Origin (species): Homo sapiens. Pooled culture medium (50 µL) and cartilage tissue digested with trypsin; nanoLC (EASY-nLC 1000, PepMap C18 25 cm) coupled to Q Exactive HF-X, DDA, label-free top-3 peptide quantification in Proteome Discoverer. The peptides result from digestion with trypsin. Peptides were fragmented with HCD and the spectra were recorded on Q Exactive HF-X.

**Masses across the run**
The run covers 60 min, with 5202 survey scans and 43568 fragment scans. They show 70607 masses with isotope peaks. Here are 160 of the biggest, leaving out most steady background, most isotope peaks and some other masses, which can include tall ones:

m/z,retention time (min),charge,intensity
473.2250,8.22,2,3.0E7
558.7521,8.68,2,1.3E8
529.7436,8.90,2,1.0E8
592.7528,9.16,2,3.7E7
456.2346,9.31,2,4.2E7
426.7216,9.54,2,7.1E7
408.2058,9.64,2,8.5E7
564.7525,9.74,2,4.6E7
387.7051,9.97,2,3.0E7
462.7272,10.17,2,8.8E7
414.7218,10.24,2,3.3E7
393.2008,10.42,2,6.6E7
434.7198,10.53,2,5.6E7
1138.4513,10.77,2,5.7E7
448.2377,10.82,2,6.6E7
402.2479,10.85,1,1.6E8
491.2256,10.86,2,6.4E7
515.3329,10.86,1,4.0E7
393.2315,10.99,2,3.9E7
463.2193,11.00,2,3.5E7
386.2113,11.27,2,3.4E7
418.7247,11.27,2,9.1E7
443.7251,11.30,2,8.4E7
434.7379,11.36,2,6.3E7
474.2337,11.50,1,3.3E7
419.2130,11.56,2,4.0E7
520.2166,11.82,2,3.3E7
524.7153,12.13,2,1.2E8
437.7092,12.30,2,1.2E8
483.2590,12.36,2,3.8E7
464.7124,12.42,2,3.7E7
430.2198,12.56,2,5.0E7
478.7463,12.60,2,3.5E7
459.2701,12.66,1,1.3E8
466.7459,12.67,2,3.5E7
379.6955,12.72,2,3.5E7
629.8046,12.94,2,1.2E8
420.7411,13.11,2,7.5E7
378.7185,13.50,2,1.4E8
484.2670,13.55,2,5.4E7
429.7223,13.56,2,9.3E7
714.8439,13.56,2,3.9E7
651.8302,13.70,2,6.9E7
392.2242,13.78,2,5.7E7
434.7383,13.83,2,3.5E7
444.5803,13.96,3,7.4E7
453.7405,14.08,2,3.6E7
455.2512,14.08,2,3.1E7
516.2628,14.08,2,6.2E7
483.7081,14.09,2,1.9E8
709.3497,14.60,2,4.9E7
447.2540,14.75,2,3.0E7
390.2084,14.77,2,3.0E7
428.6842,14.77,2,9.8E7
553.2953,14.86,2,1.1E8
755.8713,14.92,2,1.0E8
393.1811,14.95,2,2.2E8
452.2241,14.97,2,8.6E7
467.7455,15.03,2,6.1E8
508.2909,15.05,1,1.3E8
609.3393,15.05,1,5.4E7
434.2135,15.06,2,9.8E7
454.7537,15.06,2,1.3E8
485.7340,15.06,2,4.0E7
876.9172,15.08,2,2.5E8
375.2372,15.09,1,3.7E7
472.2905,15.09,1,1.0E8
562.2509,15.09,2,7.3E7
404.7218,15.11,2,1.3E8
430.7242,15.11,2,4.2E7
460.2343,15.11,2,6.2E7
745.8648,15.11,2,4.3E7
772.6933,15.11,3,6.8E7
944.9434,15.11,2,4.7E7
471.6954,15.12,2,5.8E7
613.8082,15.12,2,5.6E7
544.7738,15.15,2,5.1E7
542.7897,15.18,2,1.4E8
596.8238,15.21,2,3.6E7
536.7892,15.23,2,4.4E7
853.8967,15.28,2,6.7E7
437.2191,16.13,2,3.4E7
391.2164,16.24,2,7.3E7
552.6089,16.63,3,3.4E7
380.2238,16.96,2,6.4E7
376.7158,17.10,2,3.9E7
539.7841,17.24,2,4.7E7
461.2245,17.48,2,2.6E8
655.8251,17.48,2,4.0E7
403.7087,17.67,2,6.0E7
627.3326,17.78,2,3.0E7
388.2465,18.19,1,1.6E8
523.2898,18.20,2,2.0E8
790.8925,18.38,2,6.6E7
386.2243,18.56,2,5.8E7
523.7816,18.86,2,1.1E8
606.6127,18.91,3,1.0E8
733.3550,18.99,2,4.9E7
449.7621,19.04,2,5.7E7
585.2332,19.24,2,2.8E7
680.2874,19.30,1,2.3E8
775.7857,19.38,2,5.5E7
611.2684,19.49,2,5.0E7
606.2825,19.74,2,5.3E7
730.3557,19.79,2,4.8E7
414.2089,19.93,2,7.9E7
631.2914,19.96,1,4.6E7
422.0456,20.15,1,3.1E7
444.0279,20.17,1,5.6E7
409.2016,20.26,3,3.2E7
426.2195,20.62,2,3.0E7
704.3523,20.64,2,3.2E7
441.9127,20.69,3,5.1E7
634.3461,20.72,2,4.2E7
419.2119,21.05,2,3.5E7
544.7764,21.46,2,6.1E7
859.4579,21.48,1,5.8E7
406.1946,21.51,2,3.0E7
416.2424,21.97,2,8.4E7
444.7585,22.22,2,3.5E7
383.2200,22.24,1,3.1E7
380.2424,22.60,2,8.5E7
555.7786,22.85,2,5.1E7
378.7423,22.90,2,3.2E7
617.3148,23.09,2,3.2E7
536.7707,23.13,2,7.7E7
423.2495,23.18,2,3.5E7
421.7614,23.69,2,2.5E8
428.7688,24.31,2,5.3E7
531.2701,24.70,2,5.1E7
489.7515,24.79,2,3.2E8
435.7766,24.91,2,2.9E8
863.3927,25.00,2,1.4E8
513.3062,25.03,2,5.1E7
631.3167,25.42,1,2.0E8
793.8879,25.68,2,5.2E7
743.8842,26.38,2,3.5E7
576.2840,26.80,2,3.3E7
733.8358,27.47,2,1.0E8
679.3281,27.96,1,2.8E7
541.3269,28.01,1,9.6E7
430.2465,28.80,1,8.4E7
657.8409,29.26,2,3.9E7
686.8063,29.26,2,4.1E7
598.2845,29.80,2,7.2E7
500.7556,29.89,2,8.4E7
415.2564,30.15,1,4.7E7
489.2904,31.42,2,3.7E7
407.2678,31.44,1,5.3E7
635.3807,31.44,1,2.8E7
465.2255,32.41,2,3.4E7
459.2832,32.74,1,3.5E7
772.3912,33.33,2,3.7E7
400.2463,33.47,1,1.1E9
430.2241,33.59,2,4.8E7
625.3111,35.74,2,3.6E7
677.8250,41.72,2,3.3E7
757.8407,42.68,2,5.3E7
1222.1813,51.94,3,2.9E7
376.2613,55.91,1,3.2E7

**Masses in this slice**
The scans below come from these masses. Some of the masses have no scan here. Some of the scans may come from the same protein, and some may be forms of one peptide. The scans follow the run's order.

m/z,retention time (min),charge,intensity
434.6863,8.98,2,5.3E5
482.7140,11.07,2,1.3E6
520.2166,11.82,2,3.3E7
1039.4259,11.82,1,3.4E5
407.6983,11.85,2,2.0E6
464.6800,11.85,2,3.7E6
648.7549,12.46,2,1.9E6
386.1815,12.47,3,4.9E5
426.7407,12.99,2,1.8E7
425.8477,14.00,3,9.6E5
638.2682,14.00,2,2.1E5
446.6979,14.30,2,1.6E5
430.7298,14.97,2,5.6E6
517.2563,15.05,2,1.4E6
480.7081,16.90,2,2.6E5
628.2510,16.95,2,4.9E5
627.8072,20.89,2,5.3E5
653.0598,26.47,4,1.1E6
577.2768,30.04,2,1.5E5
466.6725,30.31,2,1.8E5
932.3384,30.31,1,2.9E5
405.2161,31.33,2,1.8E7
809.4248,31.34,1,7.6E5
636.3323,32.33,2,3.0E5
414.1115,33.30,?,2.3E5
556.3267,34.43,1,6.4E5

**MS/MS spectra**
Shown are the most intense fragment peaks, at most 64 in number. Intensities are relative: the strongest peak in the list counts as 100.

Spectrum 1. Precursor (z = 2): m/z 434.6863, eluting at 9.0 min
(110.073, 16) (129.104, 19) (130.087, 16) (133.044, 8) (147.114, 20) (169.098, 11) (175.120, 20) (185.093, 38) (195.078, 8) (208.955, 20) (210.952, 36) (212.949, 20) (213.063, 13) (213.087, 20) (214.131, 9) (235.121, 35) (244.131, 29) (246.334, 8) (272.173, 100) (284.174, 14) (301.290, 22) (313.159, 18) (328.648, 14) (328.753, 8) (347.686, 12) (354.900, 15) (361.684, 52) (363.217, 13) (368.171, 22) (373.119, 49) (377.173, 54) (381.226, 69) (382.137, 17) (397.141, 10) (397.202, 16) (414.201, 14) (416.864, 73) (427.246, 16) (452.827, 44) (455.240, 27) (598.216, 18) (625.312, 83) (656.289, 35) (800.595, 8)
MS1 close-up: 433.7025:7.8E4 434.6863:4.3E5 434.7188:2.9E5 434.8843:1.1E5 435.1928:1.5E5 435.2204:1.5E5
Peak assignments:
381.226 → y3
377.173 → y6^2
373.119 → b3
185.093 → a2
656.289 → y5
368.171 → y6-H2O^2
213.087 → b2
147.114 → y1
129.104 → y1-H2O
110.073 → imm H
130.087 → y1-NH3
328.648 → y5^2
284.174 → y2
363.217 → y3-H2O
133.044 → imm C(cam)
195.078 → b2-H2O
Shortlist:
1. DPC[Carbamidomethyl]DPHK | 0.99
Source protein: CCN family member 2 (CCN2, P29279)

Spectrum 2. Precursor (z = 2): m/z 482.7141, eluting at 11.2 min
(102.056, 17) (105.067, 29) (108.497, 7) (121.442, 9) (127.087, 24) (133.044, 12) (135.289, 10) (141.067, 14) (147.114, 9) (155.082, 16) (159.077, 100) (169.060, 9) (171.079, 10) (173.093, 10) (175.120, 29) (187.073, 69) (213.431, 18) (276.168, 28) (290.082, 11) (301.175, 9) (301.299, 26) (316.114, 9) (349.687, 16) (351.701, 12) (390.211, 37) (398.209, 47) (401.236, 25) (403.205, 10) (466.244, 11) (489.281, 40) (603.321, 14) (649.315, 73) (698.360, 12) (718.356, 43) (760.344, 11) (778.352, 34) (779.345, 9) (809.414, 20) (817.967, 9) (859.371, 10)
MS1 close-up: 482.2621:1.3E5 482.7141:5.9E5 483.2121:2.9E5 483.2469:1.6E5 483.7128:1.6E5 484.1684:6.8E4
Peak assignments:
159.077 → a2
649.315 → y5
187.073 → b2
489.281 → y4
390.211 → y3
778.352 → y6
175.120 → y1
276.168 → y2
102.056 → imm E
133.044 → imm C(cam)
290.082 → internal-EC[Carbamidomethyl]
760.344 → y6-H2O
779.345 → y6 isotope
316.114 → b3
169.060 → b2-H2O
Shortlist:
1. DAEC[Carbamidomethyl]VNTR | 0.99
Source protein: Latent-transforming growth factor beta-binding protein 2 (LTBP2, Q14767)

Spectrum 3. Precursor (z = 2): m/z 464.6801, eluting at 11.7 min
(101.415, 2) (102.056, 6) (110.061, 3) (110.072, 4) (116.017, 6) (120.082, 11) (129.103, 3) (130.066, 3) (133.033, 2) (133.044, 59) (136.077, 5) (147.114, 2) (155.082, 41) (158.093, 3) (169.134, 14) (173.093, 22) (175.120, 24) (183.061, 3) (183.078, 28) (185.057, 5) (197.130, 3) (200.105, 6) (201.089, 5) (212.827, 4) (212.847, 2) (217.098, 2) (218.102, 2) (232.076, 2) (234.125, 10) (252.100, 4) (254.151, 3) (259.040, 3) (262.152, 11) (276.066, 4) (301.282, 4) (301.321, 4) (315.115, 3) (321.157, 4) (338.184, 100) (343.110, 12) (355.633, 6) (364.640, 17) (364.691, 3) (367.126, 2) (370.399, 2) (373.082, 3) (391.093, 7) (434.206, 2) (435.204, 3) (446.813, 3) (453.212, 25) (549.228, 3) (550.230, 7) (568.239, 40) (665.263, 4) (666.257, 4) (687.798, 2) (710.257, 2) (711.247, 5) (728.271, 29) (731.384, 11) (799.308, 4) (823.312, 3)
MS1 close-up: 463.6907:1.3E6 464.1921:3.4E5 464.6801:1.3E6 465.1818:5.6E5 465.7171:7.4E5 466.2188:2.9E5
Peak assignments:
338.184 → y2
133.044 → imm C(cam)
568.239 → y4
728.271 → y5
183.078 → b2-H2O
453.212 → y3
175.120 → y1
173.093 → a2
364.640 → y5^2
343.110 → b3-H2O
550.230 → y4-H2O
391.093 → internal-C[Carbamidomethyl]DD
102.056 → a1
355.633 → y5-H2O^2
136.077 → imm Y
201.089 → b2
711.247 → y5-NH3
276.066 → internal-C[Carbamidomethyl]D
321.157 → y2-NH3
799.308 → y6
158.093 → y1-NH3
435.204 → y3-H2O
232.076 → internal-AC[Carbamidomethyl]
710.257 → y5-H2O
Shortlist:
1. EAC[Carbamidomethyl]DDYR | 0.99
Source protein: Matrix Gla protein (MGP, P08493)

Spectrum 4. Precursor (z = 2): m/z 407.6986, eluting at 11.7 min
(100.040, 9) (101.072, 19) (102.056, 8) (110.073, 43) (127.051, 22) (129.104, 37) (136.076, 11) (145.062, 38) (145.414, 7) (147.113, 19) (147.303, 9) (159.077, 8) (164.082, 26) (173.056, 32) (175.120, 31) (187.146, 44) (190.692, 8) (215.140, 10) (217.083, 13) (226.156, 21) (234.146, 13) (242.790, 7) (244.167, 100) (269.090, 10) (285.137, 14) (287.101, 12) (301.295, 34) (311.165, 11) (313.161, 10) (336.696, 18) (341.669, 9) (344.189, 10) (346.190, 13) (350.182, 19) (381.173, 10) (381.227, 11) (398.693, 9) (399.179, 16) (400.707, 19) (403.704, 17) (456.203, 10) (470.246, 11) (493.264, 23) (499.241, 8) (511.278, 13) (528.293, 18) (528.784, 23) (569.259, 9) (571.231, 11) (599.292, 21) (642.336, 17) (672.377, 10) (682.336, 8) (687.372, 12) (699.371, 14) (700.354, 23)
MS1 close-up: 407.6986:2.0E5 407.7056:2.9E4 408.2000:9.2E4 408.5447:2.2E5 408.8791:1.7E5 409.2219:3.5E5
Peak assignments:
244.167 → y2
110.073 → imm H
145.062 → a2
129.104 → y1-H2O
173.056 → b2
226.156 → y2-H2O
147.113 → y1
350.182 → y6^2
528.293 → y4
642.336 → y5
399.179 → precursor-NH3^2
285.137 → internal-FH
699.371 → y6
511.278 → y4-NH3
287.101 → b3
571.231 → b5
381.227 → y3
269.090 → b3-H2O
456.203 → internal-GNFH
313.161 → y5-NH3^2
341.669 → y6-NH3^2
398.693 → precursor-H2O^2
682.336 → y6-NH3
Shortlist:
1. N[Deamidated]GNFHPK | 0.98
Source protein: Insulin-like growth factor-binding protein 4 (IGFBP4, P22692)

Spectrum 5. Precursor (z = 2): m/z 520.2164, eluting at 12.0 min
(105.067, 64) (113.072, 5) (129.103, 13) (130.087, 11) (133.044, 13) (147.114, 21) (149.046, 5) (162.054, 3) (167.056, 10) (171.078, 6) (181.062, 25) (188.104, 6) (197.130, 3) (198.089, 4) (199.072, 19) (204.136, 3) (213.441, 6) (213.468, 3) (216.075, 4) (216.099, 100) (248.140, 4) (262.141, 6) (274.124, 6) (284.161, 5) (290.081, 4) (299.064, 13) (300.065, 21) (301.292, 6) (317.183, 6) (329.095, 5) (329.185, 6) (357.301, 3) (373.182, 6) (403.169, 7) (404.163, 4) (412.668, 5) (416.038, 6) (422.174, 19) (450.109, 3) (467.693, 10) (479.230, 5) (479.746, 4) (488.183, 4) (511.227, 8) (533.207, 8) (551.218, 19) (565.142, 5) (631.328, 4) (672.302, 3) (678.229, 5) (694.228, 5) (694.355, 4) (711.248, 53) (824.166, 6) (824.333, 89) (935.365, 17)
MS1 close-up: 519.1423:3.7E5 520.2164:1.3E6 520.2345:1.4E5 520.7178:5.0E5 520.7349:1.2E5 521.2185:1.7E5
Peak assignments:
216.099 → b2
824.333 → y6
711.248 → y5
147.114 → y1
422.174 → y3
551.218 → y4
199.072 → b2-NH3
935.365 → y7-NH3
129.103 → y1-H2O
133.044 → imm C(cam)
130.087 → y1-NH3
467.693 → y7-H2O^2
533.207 → y4-H2O
403.169 → internal-LC[Carbamidomethyl]E
262.141 → y2
188.104 → a2
329.185 → b3
274.124 → internal-LC[Carbamidomethyl]
565.142 → internal-C[Carbamidomethyl]EC[Carbamidomethyl]D
412.668 → y6^2
694.228 → y5-NH3
290.081 → internal-C[Carbamidomethyl]E
198.089 → b2-H2O
404.163 → y3-H2O
450.109 → internal-C[Carbamidomethyl]EC[Carbamidomethyl]
Shortlist:
1. SQLC[Carbamidomethyl]EC[Carbamidomethyl]DK | 0.99
Source protein: Phospholipase A2, membrane associated (PLA2G2A, P14555)

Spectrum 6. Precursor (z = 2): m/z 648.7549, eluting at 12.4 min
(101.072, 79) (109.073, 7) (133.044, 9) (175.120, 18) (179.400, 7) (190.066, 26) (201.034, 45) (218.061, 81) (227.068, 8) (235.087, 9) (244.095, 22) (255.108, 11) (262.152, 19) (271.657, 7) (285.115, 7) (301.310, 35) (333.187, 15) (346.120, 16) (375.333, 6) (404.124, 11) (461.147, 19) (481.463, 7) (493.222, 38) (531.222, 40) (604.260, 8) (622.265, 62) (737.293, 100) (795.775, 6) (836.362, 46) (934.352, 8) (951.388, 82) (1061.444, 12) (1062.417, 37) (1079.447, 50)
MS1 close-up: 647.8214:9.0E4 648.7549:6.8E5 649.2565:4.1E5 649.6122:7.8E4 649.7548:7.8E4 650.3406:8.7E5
Peak assignments:
737.293 → y6
951.388 → y8
218.061 → b2
101.072 → imm Q
622.265 → y5
1079.447 → y9
836.362 → y7
531.222 → y9-H2O^2
493.222 → y4
1062.417 → y9-NH3
190.066 → a2
244.095 → internal-QD
262.152 → y2
461.147 → b4
175.120 → y1
346.120 → b3
333.187 → y3
1061.444 → y9-H2O
404.124 → internal-C[Carbamidomethyl]QD
133.044 → imm C(cam)
604.260 → y5-H2O
Shortlist:
1. GC[Carbamidomethyl]QDVDEC[Carbamidomethyl]ASR | 0.99
Source protein: Latent-transforming growth factor beta-binding protein 2 (LTBP2, Q14767)

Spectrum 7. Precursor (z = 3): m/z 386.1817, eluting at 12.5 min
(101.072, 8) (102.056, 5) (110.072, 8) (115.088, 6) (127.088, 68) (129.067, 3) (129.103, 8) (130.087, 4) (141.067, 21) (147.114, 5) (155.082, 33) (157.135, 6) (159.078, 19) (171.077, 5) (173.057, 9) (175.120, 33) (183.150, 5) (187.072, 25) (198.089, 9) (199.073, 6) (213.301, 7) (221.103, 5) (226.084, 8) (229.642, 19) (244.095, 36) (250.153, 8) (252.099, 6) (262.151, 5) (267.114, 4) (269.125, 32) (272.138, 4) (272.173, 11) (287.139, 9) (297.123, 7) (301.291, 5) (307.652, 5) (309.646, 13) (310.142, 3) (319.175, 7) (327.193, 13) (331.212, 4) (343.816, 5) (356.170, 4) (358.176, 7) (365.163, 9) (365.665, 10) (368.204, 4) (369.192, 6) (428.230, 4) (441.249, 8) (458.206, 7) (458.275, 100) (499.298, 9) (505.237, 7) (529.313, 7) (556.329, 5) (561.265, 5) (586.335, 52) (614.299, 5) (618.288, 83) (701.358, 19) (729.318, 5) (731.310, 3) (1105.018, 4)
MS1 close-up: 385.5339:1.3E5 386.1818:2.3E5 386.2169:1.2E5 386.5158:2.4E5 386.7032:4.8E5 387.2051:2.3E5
Peak assignments:
244.095 → b2
365.163 → y7^2
287.139 → a3
110.072 → imm H
129.103 → y1-H2O
226.084 → b2-H2O
505.237 → y10-H2O^2
297.123 → b3-H2O
614.299 → y6
729.318 → b7
307.652 → y6^2
102.056 → a1
147.114 → y1
428.230 → b4
130.087 → y1-NH3
356.170 → y7-H2O^2
Shortlist:
1. ENAIDGEHSGK | 0.90
Source protein: Semaphorin-3A (SEMA3A, Q14563)

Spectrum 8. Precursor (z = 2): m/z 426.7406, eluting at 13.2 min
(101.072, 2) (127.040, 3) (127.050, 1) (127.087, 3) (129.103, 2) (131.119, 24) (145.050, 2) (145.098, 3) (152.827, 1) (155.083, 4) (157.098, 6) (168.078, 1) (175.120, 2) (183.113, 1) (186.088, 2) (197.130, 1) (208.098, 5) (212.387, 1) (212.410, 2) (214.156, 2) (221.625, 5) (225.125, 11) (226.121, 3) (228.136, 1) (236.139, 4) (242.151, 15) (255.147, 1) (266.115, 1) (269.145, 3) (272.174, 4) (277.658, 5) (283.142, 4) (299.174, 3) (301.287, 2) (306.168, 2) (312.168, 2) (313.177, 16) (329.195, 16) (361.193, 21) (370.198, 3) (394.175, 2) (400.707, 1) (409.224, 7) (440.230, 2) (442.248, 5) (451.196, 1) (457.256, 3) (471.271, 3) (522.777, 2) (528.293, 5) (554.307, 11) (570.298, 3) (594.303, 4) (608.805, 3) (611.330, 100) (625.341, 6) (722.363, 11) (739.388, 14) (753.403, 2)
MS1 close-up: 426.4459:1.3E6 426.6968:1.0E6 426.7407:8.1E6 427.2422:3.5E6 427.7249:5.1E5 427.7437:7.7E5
Peak assignments:
611.330 → y6
329.195 → y3
242.151 → b3
554.307 → y5
277.658 → y5^2
594.303 → y6-NH3
155.083 → internal-GP
283.142 → internal-GPQ
272.174 → y2
299.174 → b4
269.145 → y5-NH3^2
226.121 → internal-PQ
127.087 → internal-GP-CO
457.256 → y4
175.120 → y1
101.072 → a2
440.230 → y4-NH3
186.088 → internal-QG
312.168 → y3-NH3
214.156 → a3
306.168 → y6^2
228.136 → internal-GLG
255.147 → y2-NH3
Shortlist:
1. AGLGPQGPR | 0.99
Source protein: Neurogenic locus notch homolog protein 3 (NOTCH3, Q9UM47)

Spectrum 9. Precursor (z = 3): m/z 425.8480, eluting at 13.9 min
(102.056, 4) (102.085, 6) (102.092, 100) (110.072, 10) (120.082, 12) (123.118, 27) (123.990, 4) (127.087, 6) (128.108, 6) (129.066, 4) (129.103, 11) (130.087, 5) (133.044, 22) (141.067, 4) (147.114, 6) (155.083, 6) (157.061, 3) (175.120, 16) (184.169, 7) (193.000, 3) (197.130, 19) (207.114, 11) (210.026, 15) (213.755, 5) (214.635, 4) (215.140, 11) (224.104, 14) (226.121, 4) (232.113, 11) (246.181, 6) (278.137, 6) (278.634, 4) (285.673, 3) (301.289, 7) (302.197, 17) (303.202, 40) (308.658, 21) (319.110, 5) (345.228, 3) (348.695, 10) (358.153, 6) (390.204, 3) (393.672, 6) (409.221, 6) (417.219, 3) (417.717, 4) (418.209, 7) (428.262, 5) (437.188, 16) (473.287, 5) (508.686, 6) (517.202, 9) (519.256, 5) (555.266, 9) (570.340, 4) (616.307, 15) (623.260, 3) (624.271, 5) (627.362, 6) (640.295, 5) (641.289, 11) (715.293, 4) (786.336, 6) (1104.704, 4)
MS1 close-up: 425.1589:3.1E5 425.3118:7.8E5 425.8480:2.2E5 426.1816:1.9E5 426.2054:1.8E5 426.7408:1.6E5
Peak assignments:
133.044 → imm C(cam)
175.120 → y1
437.188 → y7^2
215.140 → a2
110.072 → imm H
555.266 → y4
517.202 → y8^2
418.209 → y3
786.336 → y6
393.672 → y6^2
278.137 → y4^2
358.153 → y5^2
508.686 → y8-NH3^2
715.293 → y5
278.634 → y4^2 isotope
102.056 → a1
Shortlist:
1. ELC[Carbamidomethyl]SAC[Carbamidomethyl]HNER | 0.99
Source protein: Sulfhydryl oxidase 1 (QSOX1, O00391)

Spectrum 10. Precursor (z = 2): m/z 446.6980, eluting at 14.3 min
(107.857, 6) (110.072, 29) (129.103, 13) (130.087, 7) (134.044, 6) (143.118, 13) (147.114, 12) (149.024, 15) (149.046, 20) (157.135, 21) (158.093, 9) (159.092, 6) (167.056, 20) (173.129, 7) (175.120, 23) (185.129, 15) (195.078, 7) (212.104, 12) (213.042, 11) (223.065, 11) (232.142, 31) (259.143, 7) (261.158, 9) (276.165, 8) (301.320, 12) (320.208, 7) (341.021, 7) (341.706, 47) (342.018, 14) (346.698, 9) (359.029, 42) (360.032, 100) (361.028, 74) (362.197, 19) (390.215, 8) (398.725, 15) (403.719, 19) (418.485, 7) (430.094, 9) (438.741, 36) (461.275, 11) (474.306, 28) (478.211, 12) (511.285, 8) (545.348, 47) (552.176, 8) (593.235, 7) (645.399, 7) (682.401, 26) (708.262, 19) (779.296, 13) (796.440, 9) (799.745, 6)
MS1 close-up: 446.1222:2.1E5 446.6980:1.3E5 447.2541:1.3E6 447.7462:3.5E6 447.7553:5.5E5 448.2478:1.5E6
Peak assignments:
175.120 → y1
157.135 → a2
708.262 → y6
185.129 → b2
779.296 → y7
478.211 → y4
158.093 → y1-NH3
593.235 → y5
Shortlist:
1. LADDGMDR | 0.90
Source protein: Extracellular matrix protein 2 (ECM2, O94769)

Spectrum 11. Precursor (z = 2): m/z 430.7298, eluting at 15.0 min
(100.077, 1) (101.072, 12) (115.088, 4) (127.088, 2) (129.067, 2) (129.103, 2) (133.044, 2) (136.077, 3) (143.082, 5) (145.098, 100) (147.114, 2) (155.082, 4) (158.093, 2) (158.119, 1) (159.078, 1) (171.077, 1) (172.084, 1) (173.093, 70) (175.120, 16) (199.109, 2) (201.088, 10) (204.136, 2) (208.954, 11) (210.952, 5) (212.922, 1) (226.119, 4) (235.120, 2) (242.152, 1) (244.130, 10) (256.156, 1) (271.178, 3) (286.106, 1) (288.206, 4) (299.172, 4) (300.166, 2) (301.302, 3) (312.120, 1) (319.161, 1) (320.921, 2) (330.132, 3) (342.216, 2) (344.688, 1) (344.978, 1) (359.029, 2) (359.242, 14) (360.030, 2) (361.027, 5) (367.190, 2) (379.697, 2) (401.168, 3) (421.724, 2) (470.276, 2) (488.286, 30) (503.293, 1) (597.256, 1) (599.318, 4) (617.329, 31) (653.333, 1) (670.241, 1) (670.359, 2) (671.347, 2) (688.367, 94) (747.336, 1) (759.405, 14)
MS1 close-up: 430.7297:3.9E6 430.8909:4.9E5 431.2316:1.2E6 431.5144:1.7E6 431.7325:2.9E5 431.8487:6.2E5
Peak assignments:
145.098 → a2
688.367 → y6
173.093 → b2
617.329 → y5
488.286 → y4
175.120 → y1
359.242 → y3
759.405 → y7
244.130 → b3
201.088 → internal-AE
143.082 → internal-AA
115.088 → internal-AA-CO
155.082 → b2-H2O
226.119 → b3-H2O
288.206 → y2
599.318 → y5-H2O
271.178 → y2-NH3
330.132 → internal-AEE
401.168 → internal-AAEE
470.276 → y4-H2O
158.093 → y1-NH3
670.359 → y6-H2O
342.216 → y3-NH3
300.166 → y5-H2O^2
671.347 → y6-NH3
421.724 → precursor-H2O^2
344.688 → y6^2
312.120 → internal-AEE-H2O
Shortlist:
1. TAAEEALR | 0.99
Source protein: Laminin subunit gamma-1 (LAMC1, P11047)

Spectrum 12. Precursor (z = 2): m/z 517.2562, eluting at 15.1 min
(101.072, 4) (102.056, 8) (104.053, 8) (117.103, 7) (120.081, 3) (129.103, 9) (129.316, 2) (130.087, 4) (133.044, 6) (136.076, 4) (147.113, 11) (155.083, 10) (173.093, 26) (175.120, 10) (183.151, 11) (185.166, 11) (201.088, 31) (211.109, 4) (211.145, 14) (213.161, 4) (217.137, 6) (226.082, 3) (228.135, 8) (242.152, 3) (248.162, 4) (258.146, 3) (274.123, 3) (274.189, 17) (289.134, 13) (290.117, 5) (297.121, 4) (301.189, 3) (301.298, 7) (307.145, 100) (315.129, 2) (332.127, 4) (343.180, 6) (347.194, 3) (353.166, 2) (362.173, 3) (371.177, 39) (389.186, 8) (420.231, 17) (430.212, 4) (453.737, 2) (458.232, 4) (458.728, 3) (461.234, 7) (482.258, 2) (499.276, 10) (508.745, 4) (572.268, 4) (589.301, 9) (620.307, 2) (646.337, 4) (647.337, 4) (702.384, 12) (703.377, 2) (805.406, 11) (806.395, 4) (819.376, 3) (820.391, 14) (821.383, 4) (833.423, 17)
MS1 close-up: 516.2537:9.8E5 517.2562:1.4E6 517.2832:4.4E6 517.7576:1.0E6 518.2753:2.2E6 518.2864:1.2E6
Peak assignments:
201.088 → b2
173.093 → a2
833.423 → y7
702.384 → y6
147.113 → y1
589.301 → y5
129.103 → y1-H2O
102.056 → imm E
104.053 → imm M
461.234 → y4
343.180 → y6-NH3^2
130.087 → y1-NH3
297.121 → internal-NEA-H2O
572.268 → y5-NH3
101.072 → imm Q
332.127 → b3
508.745 → precursor-NH3^2
347.194 → y3
703.377 → y6 isotope
315.129 → internal-NEA
Shortlist:
1. AEMLQNEAK | 0.99
Source protein: Laminin subunit beta-1 (LAMB1, P07942)

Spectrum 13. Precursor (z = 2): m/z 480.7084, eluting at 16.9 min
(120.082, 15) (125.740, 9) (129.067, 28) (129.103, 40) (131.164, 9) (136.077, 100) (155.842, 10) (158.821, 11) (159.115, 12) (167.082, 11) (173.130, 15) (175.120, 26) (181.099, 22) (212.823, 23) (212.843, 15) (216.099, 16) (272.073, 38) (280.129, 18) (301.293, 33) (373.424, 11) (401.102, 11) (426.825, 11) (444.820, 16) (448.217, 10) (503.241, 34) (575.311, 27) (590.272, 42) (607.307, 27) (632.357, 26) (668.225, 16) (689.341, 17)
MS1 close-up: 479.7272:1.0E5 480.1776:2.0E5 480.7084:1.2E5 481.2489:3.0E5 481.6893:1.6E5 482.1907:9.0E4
Peak assignments:
590.272 → y5
272.073 → b2
503.241 → y4
175.120 → y1
689.341 → y6
Shortlist:
1. [Gln->pyro-Glu]-QC[Carbamidomethyl]VSPC[Carbamidomethyl]AR | 0.99
Source protein: von Willebrand factor (VWF, P04275)

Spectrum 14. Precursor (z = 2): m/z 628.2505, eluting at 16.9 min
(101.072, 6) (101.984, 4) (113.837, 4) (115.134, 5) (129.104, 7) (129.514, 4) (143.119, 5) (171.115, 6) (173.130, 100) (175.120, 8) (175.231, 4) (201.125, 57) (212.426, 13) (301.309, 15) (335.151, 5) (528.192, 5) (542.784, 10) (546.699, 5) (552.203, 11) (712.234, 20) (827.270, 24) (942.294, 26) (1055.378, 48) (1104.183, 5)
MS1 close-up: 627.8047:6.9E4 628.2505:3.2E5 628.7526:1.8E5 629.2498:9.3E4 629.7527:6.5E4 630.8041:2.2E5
Peak assignments:
173.130 → a2
201.125 → b2
1055.378 → y8
942.294 → y7
827.270 → y6
712.234 → y5
552.203 → y4
175.120 → y1
335.151 → y2
528.192 → y8^2
Shortlist:
1. TVLDDC[Carbamidomethyl]GC[Carbamidomethyl]C[Carbamidomethyl]R | 0.99
Source protein: Endothelial cell-specific molecule 1 (ESM1, Q9NQ30)

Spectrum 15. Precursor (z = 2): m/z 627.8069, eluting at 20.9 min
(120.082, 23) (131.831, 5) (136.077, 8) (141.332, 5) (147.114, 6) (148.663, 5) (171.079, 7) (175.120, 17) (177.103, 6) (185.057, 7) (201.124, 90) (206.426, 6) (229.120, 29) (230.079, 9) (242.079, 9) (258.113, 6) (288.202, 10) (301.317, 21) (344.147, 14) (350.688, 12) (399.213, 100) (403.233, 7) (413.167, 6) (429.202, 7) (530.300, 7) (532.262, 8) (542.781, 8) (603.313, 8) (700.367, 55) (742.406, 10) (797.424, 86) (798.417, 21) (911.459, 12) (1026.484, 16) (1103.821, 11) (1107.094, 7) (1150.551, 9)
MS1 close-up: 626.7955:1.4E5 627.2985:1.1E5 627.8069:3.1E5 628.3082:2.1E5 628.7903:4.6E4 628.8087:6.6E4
Peak assignments:
399.213 → y7^2
201.124 → a2
797.424 → y7
700.367 → y6
229.120 → b2
798.417 → y7 isotope
175.120 → y1
1026.484 → y9
344.147 → b3
350.688 → y6^2
911.459 → y8
230.079 → internal-DN
603.313 → y5
403.233 → y3
429.202 → internal-AEVE
Shortlist:
1. DIDNPPAEVER | 0.99
Source protein: Perilipin-1 (PLIN1, O60240)

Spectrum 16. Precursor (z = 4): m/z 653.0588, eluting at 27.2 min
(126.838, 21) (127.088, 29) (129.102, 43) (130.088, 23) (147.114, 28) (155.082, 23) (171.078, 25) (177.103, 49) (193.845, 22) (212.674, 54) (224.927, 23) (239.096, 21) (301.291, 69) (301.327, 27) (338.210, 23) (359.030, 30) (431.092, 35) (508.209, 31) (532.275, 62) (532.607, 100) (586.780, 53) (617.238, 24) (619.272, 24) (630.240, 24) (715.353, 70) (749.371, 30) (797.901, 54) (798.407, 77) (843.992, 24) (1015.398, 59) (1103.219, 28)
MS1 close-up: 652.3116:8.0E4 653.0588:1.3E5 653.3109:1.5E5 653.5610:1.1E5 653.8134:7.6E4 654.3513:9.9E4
Peak assignments: none made
Shortlist: none found

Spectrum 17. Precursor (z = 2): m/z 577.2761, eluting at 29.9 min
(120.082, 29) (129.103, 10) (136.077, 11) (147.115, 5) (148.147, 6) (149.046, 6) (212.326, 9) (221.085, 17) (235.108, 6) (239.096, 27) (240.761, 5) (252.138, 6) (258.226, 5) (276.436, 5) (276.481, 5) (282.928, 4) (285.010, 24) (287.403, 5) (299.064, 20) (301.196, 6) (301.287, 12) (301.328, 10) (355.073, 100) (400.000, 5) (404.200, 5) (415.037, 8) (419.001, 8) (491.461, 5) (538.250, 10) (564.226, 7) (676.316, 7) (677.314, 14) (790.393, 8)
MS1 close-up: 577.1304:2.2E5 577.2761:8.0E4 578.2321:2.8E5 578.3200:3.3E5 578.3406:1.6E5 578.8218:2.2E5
Peak assignments:
120.082 → imm F
677.314 → y5
129.103 → y1-H2O
790.393 → y6
564.226 → y4
235.108 → b2
404.200 → y3
147.115 → y1
Shortlist:
1. FSELLC[Carbamidomethyl]C[Carbamidomethyl]PK | 0.95
Source protein: Scrapie-responsive protein 1 (SCRG1, O75711)

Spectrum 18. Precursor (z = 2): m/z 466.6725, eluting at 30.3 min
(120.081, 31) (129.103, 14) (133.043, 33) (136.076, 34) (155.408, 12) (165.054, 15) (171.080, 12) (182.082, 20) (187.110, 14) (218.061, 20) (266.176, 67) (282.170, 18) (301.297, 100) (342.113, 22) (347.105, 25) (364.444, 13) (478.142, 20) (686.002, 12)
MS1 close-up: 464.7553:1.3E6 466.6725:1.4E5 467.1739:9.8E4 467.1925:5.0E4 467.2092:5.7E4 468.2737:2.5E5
Peak assignments:
136.076 → imm Y
133.043 → imm C(cam)
347.105 → b3
342.113 → y2
218.061 → b2
182.082 → y1
478.142 → b4
Shortlist:
1. GC[Carbamidomethyl]EMIC[Carbamidomethyl]Y | 0.99
Source protein: Scrapie-responsive protein 1 (SCRG1, O75711)

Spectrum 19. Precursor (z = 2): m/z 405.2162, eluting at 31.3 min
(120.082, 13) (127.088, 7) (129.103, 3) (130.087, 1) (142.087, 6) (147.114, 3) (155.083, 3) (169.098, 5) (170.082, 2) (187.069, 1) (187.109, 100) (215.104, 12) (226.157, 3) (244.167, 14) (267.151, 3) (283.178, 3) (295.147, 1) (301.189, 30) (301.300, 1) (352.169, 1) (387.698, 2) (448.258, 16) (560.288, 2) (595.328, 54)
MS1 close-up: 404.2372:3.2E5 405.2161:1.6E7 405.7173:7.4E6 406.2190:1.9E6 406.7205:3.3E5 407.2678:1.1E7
Peak assignments:
187.109 → a2
595.328 → y5
301.189 → y3
448.258 → y4
244.167 → y2
120.082 → imm F
215.104 → b2
127.088 → internal-GP-CO
226.157 → y2-H2O
155.083 → internal-GP
147.114 → y1
267.151 → internal-FF-CO
129.103 → y1-H2O
283.178 → y3-H2O
295.147 → internal-FF
352.169 → internal-FFG
130.087 → y1-NH3
Shortlist:
1. DVFFGPK | 0.99
Source protein: Scrapie-responsive protein 1 (SCRG1, O75711)

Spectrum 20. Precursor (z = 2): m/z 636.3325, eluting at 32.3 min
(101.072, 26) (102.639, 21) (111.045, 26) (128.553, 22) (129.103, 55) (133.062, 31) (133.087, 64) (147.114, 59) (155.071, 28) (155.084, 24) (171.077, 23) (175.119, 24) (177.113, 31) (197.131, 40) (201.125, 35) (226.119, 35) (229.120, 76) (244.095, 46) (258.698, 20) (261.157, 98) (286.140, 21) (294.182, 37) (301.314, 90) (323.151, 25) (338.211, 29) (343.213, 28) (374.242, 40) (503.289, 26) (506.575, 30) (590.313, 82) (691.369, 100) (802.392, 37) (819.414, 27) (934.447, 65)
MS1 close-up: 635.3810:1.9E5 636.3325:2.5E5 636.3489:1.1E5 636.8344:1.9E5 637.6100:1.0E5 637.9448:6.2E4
Peak assignments:
691.369 → y6
261.157 → y2
590.313 → y5
229.120 → internal-LD
934.447 → y8
147.114 → y1
129.103 → y1-H2O
244.095 → internal-DQ
374.242 → y3
197.131 → a2
802.392 → y7-NH3
201.125 → internal-LD-CO
338.211 → b3
819.414 → y7
503.289 → y4
101.072 → imm Q
Shortlist:
1. [Gln->pyro-Glu]-QILDQTSEINK | 0.99
Source protein: Angiopoietin-2 (ANGPT2, O15123)

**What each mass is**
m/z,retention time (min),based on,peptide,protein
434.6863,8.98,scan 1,DPC[Carbamidomethyl]DPHK,CCN2
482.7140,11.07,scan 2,DAEC[Carbamidomethyl]VNTR,LTBP2
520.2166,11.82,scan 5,SQLC[Carbamidomethyl]EC[Carbamidomethyl]DK,PLA2G2A
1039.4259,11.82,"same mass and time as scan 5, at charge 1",SQLC[Carbamidomethyl]EC[Carbamidomethyl]DK,PLA2G2A
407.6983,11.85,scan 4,N[Deamidated]GNFHPK,IGFBP4
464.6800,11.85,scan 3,EAC[Carbamidomethyl]DDYR,MGP
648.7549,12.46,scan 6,GC[Carbamidomethyl]QDVDEC[Carbamidomethyl]ASR,LTBP2
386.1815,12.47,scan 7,ENAIDGEHSGK,SEMA3A
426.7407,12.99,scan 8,AGLGPQGPR,NOTCH3
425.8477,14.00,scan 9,ELC[Carbamidomethyl]SAC[Carbamidomethyl]HNER,QSOX1
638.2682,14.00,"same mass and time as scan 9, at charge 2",ELC[Carbamidomethyl]SAC[Carbamidomethyl]HNER,QSOX1
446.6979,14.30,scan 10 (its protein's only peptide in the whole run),LADDGMDR,ECM2 (rests on one peptide)
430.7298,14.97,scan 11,TAAEEALR,LAMC1
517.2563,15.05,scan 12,AEMLQNEAK,LAMB1
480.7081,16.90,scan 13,[Gln->pyro-Glu]-QC[Carbamidomethyl]VSPC[Carbamidomethyl]AR,VWF
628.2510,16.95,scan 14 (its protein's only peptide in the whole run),TVLDDC[Carbamidomethyl]GC[Carbamidomethyl]C[Carbamidomethyl]R,ESM1 (rests on one peptide)
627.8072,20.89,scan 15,DIDNPPAEVER,PLIN1
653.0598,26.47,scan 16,unlabelled,-
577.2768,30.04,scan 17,FSELLC[Carbamidomethyl]C[Carbamidomethyl]PK,SCRG1
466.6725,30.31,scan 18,GC[Carbamidomethyl]EMIC[Carbamidomethyl]Y,SCRG1
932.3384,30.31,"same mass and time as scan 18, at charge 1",GC[Carbamidomethyl]EMIC[Carbamidomethyl]Y,SCRG1
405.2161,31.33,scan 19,DVFFGPK,SCRG1
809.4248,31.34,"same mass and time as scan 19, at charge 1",DVFFGPK,SCRG1
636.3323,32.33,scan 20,[Gln->pyro-Glu]-QILDQTSEINK,ANGPT2
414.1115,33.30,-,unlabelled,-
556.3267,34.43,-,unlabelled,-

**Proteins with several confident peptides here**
- Scans 2 and 6: 2 peptides of Latent-transforming growth factor beta-binding protein 2 (LTBP2, Q14767). These scans cover residues 634-641 and 1048-1058 of its 1821 residues.
- Scans 17, 18 and 19: 3 peptides of Scrapie-responsive protein 1 (SCRG1, O75711). These scans cover residues 64-70 and 73-88 of its 98 residues.